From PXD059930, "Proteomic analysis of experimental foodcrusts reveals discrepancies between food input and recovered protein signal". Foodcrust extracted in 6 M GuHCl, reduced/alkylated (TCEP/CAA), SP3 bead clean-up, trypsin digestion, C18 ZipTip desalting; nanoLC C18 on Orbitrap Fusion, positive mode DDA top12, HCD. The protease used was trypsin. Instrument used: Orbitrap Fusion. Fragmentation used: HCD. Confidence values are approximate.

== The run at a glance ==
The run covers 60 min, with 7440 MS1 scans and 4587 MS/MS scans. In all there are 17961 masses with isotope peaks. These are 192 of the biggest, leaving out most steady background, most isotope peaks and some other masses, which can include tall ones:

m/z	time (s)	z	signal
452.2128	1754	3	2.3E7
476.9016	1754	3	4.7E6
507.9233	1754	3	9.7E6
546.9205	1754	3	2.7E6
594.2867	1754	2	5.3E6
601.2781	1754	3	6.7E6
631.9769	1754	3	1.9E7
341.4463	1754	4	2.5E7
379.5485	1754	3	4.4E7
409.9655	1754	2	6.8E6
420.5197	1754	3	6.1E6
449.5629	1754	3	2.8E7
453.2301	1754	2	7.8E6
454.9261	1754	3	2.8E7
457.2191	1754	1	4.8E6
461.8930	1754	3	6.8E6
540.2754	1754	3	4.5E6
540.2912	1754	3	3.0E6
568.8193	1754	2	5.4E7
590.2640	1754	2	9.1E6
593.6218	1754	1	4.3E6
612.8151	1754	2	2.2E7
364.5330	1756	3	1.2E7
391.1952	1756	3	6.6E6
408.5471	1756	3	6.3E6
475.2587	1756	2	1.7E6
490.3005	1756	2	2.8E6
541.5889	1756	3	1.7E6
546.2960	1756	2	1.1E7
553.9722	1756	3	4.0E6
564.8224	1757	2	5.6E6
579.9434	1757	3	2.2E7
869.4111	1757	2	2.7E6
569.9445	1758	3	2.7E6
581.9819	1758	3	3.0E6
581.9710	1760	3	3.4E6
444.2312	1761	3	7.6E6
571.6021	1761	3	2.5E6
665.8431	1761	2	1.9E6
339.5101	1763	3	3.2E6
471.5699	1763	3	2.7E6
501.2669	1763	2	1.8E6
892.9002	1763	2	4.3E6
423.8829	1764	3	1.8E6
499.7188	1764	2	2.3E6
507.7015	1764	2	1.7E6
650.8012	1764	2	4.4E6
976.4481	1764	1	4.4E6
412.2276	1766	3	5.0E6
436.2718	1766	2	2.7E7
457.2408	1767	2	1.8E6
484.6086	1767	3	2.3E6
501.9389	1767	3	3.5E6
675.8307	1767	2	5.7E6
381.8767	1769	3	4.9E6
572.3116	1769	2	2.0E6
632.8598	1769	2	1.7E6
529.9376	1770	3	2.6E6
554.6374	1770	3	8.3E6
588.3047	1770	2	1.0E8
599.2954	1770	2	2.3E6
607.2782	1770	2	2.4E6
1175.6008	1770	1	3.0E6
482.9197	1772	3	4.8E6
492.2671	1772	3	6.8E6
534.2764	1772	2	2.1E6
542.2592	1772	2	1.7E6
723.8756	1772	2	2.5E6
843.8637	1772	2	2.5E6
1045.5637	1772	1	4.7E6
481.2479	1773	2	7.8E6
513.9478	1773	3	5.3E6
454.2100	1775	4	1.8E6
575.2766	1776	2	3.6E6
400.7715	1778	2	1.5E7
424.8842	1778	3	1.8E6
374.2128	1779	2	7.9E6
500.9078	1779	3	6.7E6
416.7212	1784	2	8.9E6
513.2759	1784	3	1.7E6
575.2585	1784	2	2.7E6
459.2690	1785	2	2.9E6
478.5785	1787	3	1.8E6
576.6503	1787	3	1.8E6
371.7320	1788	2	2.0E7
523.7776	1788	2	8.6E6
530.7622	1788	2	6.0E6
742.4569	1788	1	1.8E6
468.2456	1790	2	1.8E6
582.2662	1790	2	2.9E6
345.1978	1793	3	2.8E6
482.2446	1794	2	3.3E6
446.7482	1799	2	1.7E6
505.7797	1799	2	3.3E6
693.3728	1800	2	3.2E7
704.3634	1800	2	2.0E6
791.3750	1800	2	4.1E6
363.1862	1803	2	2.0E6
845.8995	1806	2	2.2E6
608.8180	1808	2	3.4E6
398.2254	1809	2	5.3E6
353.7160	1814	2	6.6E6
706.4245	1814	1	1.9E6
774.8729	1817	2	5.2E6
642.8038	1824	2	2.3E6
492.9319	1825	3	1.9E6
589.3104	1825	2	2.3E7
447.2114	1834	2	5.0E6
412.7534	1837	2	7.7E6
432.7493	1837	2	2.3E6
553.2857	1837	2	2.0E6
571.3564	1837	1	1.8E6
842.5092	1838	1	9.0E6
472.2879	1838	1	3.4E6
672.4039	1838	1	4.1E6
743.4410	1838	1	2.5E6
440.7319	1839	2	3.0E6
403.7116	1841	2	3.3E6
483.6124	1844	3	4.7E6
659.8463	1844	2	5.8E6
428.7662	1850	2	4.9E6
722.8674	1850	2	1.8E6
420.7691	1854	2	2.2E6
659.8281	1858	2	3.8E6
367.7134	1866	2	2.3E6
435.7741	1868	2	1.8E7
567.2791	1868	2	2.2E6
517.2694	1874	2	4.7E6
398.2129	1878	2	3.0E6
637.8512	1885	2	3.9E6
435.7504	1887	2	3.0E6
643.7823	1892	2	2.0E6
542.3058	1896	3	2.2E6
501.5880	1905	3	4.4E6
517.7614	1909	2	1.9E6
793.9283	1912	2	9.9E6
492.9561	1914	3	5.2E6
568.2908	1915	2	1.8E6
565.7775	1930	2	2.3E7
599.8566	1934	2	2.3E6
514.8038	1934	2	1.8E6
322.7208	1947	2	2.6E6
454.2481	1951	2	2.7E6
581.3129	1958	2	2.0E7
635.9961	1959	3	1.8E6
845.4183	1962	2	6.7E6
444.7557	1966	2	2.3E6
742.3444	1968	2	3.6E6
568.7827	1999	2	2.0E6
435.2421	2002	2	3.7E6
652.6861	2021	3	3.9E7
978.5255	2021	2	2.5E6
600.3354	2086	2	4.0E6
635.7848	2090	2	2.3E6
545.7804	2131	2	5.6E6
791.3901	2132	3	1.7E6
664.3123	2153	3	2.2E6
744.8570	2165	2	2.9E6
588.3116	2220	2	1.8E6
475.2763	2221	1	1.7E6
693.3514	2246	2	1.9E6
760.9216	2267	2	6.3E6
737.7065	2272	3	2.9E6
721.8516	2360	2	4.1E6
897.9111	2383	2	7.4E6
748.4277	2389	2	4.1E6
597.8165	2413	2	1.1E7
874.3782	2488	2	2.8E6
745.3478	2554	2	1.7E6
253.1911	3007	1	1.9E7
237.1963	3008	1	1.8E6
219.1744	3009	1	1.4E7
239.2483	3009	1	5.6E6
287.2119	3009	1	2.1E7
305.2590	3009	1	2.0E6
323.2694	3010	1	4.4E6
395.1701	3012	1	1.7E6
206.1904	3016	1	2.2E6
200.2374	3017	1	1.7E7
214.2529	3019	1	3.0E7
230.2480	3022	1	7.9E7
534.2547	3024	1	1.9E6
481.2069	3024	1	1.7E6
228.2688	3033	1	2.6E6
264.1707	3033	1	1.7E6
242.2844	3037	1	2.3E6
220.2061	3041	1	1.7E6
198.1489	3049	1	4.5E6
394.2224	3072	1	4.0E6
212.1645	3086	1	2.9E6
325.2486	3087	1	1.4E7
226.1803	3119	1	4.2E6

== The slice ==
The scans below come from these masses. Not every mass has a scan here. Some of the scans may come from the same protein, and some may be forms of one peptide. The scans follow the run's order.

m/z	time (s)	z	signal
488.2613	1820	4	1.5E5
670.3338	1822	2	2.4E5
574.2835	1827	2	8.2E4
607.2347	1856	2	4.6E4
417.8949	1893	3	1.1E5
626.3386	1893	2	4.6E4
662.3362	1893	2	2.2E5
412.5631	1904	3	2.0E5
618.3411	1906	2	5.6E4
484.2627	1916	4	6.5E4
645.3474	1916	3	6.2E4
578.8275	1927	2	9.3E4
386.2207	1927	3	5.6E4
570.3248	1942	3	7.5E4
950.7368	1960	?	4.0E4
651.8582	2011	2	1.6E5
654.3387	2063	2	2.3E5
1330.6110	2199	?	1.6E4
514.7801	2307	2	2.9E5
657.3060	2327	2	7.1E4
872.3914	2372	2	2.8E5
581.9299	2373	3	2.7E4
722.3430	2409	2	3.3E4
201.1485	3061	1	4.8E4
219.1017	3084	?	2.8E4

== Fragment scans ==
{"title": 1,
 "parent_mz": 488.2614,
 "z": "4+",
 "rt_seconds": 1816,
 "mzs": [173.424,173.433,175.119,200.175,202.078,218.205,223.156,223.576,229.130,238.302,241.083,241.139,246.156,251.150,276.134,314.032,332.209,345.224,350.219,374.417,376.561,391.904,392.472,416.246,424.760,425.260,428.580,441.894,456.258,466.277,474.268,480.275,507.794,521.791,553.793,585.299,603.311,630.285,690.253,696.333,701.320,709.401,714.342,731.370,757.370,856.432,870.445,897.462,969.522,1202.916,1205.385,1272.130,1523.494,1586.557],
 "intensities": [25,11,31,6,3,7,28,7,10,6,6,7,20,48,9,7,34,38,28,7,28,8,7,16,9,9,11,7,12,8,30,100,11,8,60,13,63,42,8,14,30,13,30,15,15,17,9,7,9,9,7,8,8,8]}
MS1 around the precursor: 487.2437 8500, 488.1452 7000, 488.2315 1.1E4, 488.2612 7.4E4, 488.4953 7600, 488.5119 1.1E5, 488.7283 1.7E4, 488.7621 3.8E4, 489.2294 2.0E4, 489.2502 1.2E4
Possible peptides:
1. HLVPLRDQM[Oxidation]LQEEVAR - very strong
Annotated peaks: 175.119 [y_1]; 223.156 [a_2]; 229.130 [y_2-NH3]; 246.156 [y_2]; 251.150 [b_2]; 332.209 [b_3-H2O]; 345.224 [y_3]; 350.219 [b_3]; 416.246 [b_7^2]; 456.258 [y_4-H2O]; 474.268 [y_4]; 480.275 [b_8^2]; 553.793 [b_9^2]; 585.299 [y_5-H2O]; 603.311 [y_5]; 714.342 [y_6-NH3]; 731.370 [y_6]; 757.370 [internal PLRDQM[Oxidation]]

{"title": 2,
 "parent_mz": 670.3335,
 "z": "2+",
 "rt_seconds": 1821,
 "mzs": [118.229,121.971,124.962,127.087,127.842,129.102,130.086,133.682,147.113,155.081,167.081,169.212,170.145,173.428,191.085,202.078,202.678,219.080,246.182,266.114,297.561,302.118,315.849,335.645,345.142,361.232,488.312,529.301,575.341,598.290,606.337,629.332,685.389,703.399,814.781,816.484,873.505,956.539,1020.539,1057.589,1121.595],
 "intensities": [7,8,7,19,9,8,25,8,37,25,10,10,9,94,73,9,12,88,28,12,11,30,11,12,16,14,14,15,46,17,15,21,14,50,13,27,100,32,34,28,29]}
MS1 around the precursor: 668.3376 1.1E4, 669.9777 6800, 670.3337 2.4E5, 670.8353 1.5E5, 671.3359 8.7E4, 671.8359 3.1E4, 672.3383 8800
Possible peptides:
1. M[Oxidation]ATM[Oxidation]GIQSEIVK - very strong
Annotated peaks: 129.102 [y_1-H2O]; 130.086 [y_1-NH3]; 147.113 [y_1]; 155.081 [b_2-CH4SO]; 191.085 [a_2]; 219.080 [b_2]; 246.182 [y_2]; 302.118 [b_3-H2O]; 345.142 [internal QSE]; 488.312 [y_4]; 575.341 [y_5]; 685.389 [y_6-H2O]; 703.399 [y_6]; 816.484 [y_7]; 873.505 [y_8]; 956.539 [y_9-CH4SO]; 1020.539 [y_9]; 1057.589 [y_10-CH4SO]; 1121.595 [y_10]

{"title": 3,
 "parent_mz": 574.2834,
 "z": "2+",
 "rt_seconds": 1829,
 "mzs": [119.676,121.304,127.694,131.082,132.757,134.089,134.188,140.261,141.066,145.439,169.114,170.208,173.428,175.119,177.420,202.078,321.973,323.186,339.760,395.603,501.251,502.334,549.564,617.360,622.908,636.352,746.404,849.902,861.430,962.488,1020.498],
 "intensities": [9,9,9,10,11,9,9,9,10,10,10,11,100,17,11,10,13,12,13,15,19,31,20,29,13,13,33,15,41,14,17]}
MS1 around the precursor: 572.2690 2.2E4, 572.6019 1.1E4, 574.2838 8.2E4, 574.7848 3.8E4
Possible peptides:
1. GAGTDEDTIIR - weak
2. GAGTDEDTLIR - weak
The sequence fits with Ile and with Leu.
Annotated peaks (top candidate): 175.119 [y_1]; 501.251 [y_9-H2O^2]; 502.334 [y_4]; 617.360 [y_5]; 746.404 [y_6]; 861.430 [y_7]

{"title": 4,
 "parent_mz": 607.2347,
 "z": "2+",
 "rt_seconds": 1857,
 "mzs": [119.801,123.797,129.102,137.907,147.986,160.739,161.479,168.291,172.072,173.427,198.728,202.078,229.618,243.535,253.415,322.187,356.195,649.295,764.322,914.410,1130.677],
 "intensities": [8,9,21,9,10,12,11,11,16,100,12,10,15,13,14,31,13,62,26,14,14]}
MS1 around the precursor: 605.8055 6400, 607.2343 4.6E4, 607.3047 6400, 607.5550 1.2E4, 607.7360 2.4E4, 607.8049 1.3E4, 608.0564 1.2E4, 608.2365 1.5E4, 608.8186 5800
Possible peptides:
1. NGMM[Oxidation]DPDDFR - moderate
2. NGM[Oxidation]MDPDDFR - very weak
The fragments leave the site open.
Annotated peaks (top candidate): 172.072 [b_2]; 322.187 [y_2]; 649.295 [y_5]; 764.322 [y_6]

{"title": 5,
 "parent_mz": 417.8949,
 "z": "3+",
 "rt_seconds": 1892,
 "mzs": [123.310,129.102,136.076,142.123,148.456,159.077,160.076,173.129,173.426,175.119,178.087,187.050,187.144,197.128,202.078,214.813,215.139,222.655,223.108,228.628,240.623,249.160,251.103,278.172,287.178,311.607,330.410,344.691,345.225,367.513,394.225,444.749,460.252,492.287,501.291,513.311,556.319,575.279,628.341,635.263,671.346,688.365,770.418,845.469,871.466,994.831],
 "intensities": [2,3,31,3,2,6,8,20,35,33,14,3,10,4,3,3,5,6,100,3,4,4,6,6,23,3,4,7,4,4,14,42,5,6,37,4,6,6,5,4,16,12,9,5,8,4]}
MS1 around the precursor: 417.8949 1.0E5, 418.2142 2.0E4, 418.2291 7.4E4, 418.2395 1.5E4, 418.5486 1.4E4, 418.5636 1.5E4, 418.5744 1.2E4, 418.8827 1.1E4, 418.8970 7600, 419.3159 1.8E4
Possible peptides:
1. SYITVDELRR - very strong
Annotated peaks: 136.076 [immonium Y]; 175.119 [y_1]; 187.144 [internal IT-CO]; 197.128 [internal IT-H2O]; 215.139 [internal IT]; 222.655 [y_3^2]; 223.108 [a_2]; 251.103 [b_2]; 278.172 [y_4-H2O^2]; 287.178 [y_4^2]; 344.691 [y_5^2]; 394.225 [y_6^2]; 444.749 [y_7^2]; 492.287 [y_8-H2O^2]; 501.291 [y_8^2]; 556.319 [y_4-NH3]; 671.346 [y_5-NH3]; 770.418 [y_6-NH3]; 871.466 [y_7-NH3]

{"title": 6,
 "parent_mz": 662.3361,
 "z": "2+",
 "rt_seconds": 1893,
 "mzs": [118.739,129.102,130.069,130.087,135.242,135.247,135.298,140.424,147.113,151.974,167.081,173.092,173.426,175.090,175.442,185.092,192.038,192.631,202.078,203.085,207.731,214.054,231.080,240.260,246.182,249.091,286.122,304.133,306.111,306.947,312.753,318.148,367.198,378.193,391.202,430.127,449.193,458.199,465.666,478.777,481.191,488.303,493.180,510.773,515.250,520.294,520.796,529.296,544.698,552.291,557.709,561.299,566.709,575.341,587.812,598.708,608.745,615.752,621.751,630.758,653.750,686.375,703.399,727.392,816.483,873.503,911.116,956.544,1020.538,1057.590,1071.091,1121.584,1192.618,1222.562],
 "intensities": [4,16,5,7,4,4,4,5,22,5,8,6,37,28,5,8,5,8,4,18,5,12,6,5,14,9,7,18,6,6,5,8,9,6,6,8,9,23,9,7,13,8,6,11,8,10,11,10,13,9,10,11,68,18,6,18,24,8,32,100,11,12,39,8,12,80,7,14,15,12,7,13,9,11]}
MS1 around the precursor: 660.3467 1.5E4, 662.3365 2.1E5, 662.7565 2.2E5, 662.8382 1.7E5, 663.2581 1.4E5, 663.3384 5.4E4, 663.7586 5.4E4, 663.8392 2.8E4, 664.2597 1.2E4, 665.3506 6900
Relative to scan 2, the neutral mass is about 15.99 Da lighter. Shared peaks include scan 2's y_2, y_4, y_5, y_6, y_7, y_8, y_9 and y_10. Shifted by that mass: that scan's b_2 to 203.085.
Possible peptides:
1. MATM[Oxidation]GIQSEIVK - very strong
Annotated peaks: 129.102 [y_1-H2O]; 130.087 [y_1-NH3]; 147.113 [y_1]; 175.090 [a_2]; 203.085 [b_2]; 246.182 [y_2]; 286.122 [b_3-H2O]; 304.133 [b_3]; 306.111 [internal TM[Oxidation]G]; 318.148 [internal M[Oxidation]GI]; 478.777 [y_9-CH4SO^2]; 488.303 [y_4]; 510.773 [y_9^2]; 529.296 [y_10-CH4SO^2]; 552.291 [y_10-H2O^2]; 561.299 [y_10^2]; 575.341 [y_5]; 587.812 [y_11-H2O^2]; 686.375 [y_6-NH3]; 703.399 [y_6]; 816.483 [y_7]; 873.503 [y_8]; 956.544 [y_9-CH4SO]; 1020.538 [y_9]; 1057.590 [y_10-CH4SO]; 1121.584 [y_10]; 1192.618 [y_11]

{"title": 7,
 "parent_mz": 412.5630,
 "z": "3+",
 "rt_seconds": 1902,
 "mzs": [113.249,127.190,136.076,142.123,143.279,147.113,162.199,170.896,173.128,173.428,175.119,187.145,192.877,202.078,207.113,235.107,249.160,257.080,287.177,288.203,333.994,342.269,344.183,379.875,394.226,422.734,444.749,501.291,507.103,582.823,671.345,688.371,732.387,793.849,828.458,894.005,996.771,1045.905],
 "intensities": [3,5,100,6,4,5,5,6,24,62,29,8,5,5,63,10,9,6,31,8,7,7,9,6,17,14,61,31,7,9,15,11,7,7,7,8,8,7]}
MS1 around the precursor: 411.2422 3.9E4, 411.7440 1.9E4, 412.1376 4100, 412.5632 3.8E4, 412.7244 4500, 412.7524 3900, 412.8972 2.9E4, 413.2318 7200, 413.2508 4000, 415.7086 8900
Possible peptides:
1. AYITVDELRR - very strong
Annotated peaks: 136.076 [immonium Y]; 175.119 [y_1]; 207.113 [a_2]; 235.107 [b_2]; 287.177 [y_4^2]; 394.226 [y_6^2]; 444.749 [y_7^2]; 501.291 [y_8^2]; 582.823 [y_9^2]; 671.345 [y_5-NH3]; 688.371 [y_5]

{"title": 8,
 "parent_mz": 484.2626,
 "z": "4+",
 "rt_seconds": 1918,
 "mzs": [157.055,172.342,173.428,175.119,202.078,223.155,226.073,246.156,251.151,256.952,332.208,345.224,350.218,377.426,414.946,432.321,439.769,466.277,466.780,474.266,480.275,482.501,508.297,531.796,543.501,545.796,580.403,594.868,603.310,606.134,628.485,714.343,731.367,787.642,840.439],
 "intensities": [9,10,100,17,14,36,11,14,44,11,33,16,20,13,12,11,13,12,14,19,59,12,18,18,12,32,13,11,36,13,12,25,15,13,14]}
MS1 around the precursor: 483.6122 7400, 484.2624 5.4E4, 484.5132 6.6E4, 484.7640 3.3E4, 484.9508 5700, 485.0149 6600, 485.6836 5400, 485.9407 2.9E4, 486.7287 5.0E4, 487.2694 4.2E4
Against scan 1, this peptide measures about 16.00 Da lighter. Recurring here: that scan's b_3, b_8^2, y_1, y_2, y_3, y_4, y_5 and y_6. Moved by the same mass, divided by the ion's charge: scan 1's b_9^2 to 545.796.
Possible peptides:
1. HLVPLRDQMLQEEVAR - very strong
Annotated peaks: 175.119 [y_1]; 223.155 [a_2]; 246.156 [y_2]; 251.151 [b_2]; 332.208 [b_3-H2O]; 345.224 [y_3]; 350.218 [b_3]; 474.266 [y_4]; 480.275 [b_8^2]; 545.796 [b_9^2]; 603.310 [y_5]; 714.343 [y_6-NH3]; 731.367 [y_6]

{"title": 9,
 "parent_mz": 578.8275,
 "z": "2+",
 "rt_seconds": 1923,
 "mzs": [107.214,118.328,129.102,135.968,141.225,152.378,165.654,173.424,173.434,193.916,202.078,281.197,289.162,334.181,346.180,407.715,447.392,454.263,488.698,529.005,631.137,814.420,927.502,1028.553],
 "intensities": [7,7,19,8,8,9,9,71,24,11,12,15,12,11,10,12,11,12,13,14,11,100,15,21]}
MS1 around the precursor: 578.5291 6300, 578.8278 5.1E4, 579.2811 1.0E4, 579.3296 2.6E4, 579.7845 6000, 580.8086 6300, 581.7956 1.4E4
Possible peptides:
1. KTIPWLENR - very strong
Annotated peaks: 289.162 [y_2]; 407.715 [y_6^2]; 814.420 [y_6]; 927.502 [y_7]; 1028.553 [y_8]

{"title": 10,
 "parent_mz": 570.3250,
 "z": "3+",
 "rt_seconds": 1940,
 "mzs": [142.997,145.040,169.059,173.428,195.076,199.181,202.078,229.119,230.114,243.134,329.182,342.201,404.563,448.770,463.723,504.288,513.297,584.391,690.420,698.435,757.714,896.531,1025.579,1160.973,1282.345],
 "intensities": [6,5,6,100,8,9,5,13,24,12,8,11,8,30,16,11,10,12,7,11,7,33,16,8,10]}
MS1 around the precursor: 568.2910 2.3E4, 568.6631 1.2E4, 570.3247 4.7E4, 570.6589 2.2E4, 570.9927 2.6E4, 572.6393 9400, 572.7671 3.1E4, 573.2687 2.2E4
Possible peptides:
1. TQVELIEPTNPALKR - strong
Annotated peaks: 230.114 [b_2]; 329.182 [b_3]; 342.201 [internal VEL]; 448.770 [y_8^2]; 504.288 [y_9-H2O^2]; 513.297 [y_9^2]; 584.391 [y_5]; 698.435 [y_6]; 896.531 [y_8]; 1025.579 [y_9]

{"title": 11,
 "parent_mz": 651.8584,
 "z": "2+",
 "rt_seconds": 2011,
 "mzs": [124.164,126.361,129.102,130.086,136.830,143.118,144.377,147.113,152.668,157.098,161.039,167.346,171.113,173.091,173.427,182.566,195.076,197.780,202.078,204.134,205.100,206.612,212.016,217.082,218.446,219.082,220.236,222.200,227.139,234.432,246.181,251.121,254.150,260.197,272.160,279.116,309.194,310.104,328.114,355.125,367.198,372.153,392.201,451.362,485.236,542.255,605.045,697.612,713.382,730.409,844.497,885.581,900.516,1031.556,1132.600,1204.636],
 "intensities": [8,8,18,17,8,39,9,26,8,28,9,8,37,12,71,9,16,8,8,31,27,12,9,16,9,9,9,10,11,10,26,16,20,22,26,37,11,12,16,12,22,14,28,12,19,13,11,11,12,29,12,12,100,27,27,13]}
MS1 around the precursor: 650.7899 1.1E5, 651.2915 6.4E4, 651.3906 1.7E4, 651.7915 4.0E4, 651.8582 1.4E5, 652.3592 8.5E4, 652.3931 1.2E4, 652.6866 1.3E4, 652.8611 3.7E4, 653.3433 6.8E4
Possible peptides:
1. VATMGIQNEIVK - very strong
Annotated peaks: 129.102 [y_1-H2O]; 130.086 [y_1-NH3]; 143.118 [a_2]; 147.113 [y_1]; 171.113 [b_2]; 246.181 [y_2]; 254.150 [b_3-H2O]; 272.160 [b_3]; 372.153 [internal QNE]; 485.236 [internal IQNE]; 713.382 [y_6-NH3]; 730.409 [y_6]; 900.516 [y_8]; 1031.556 [y_9]; 1132.600 [y_10]

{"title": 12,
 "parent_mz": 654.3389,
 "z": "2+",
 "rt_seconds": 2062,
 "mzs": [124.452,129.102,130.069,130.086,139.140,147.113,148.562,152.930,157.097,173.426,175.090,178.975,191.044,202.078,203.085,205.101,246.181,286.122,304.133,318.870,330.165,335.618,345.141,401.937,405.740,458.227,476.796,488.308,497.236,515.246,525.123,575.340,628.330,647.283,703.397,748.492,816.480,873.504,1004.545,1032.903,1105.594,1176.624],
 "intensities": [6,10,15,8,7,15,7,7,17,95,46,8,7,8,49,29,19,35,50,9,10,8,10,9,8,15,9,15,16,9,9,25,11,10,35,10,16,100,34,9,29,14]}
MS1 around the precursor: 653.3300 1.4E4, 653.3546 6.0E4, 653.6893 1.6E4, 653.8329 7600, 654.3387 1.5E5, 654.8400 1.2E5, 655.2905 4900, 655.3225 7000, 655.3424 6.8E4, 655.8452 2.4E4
Compared with scan 6, the neutral mass is about 15.99 Da lighter. Shared peaks include that scan's b_3, y_1, y_2, y_4, y_5, y_6, y_7 and y_8. Shifted by that mass: scan 6's y_9 to 1004.545, y_10 to 1105.594, y_11 to 1176.624.
Possible peptides:
1. MATMGIQSEIVK - very strong
Annotated peaks: 129.102 [y_1-H2O]; 130.086 [y_1-NH3]; 147.113 [y_1]; 175.090 [a_2]; 203.085 [b_2]; 246.181 [y_2]; 286.122 [b_3-H2O]; 304.133 [b_3]; 330.165 [internal SEI]; 345.141 [internal QSE]; 458.227 [internal IQSE]; 488.308 [y_4]; 575.340 [y_5]; 703.397 [y_6]; 816.480 [y_7]; 873.504 [y_8]; 1004.545 [y_9]; 1105.594 [y_10]; 1176.624 [y_11]

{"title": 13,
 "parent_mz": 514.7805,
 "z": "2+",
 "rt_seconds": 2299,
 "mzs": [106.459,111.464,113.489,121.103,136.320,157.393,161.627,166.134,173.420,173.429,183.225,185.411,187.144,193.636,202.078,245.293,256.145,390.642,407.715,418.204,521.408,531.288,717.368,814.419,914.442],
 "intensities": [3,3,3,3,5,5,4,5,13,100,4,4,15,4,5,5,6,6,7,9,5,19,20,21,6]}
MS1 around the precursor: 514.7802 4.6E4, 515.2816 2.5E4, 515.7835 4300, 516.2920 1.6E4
Possible peptides:
1. TIPWLENR - very strong
Annotated peaks: 187.144 [a_2]; 407.715 [y_6^2]; 418.204 [y_3]; 531.288 [y_4]; 717.368 [y_5]; 814.419 [y_6]

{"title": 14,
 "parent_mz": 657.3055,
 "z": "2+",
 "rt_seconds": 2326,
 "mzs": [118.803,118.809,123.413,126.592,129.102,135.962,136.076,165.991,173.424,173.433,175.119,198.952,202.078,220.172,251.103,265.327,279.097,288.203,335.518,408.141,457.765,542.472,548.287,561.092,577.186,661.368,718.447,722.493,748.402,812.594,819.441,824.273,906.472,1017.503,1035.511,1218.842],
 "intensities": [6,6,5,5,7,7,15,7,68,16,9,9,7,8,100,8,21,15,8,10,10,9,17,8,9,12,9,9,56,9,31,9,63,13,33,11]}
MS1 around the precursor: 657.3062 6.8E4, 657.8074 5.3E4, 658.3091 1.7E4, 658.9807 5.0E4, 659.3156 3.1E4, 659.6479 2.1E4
Possible peptides:
1. DYESASLMEIR - very strong
Annotated peaks: 136.076 [immonium Y]; 175.119 [y_1]; 251.103 [a_2]; 279.097 [b_2]; 288.203 [y_2]; 408.141 [b_3]; 548.287 [y_4]; 661.368 [y_5]; 748.402 [y_6]; 819.441 [y_7]; 906.472 [y_8]; 1017.503 [y_9-H2O]; 1035.511 [y_9]

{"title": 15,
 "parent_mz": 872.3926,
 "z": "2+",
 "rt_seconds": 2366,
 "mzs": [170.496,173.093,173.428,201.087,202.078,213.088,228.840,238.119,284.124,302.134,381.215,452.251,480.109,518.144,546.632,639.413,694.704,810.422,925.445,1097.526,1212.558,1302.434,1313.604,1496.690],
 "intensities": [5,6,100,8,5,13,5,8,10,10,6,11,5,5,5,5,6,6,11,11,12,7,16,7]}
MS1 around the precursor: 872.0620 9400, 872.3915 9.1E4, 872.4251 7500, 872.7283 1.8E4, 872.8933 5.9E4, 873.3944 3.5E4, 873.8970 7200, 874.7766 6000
Possible peptides:
1. ETAETDTADQVMASFK - very strong
Annotated peaks: 213.088 [b_2-H2O]; 284.124 [b_3-H2O]; 302.134 [b_3]; 381.215 [y_3]; 452.251 [y_4]; 810.422 [y_7]; 925.445 [y_8]; 1097.526 [y_10]; 1212.558 [y_11]; 1313.604 [y_12]

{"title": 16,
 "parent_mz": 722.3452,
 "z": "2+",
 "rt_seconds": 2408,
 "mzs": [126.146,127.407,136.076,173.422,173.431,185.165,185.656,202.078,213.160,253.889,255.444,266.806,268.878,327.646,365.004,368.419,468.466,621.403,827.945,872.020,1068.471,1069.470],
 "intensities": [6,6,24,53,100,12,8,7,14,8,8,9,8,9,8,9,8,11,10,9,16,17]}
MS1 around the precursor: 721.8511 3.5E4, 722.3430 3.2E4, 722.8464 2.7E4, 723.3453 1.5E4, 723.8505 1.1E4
Possible peptides: no peptide assigned

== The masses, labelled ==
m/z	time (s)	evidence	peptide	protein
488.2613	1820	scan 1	HLVPLRDQM[Oxidation]LQEEVAR	actn3b
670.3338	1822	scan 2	M[Oxidation]ATM[Oxidation]GIQSEIVK	actn3b
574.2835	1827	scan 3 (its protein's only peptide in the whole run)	GAGTDEDTIIR (I or L uncertain)	Annexin (A0A1S3QAP8) (rests on one peptide)
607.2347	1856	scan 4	NGMM[Oxidation]DPDDFR (site uncertain)	actn3b
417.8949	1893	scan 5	SYITVDELRR	actn3b
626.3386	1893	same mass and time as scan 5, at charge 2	SYITVDELRR	actn3b
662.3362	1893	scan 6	MATM[Oxidation]GIQSEIVK	actn3b
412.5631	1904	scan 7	AYITVDELRR	a variant or close relative of actn3b
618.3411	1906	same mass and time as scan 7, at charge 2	AYITVDELRR	a variant or close relative of actn3b
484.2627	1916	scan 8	HLVPLRDQMLQEEVAR	actn3b
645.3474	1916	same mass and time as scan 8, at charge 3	HLVPLRDQMLQEEVAR	actn3b
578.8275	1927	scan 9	KTIPWLENR	actn3b
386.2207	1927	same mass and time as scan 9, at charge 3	KTIPWLENR	actn3b
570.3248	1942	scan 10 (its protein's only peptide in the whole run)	TQVELIEPTNPALKR	Glycogen [starch] synthase (A0ABM3EXF6) (rests on one peptide)
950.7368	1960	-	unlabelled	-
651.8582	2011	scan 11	VATMGIQNEIVK	a variant or close relative of actn3b
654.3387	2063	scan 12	MATMGIQSEIVK	actn3b
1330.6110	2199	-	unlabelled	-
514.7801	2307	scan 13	TIPWLENR	actn3b (or a close relative)
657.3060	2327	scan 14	DYESASLMEIR	actn3b
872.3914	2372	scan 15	ETAETDTADQVMASFK	actn3b
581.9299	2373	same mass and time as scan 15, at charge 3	ETAETDTADQVMASFK	actn3b
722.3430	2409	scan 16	unlabelled	-
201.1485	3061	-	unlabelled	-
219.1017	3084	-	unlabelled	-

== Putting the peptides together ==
- Scans 1, 2, 4, 5, 6, 7, 8, 9, 11, 12, 13, 14 and 15: 10 peptides of Alpha-actinin-3 (actn3b, A0A1S3N9H0, Salmo salar) or of its close relatives.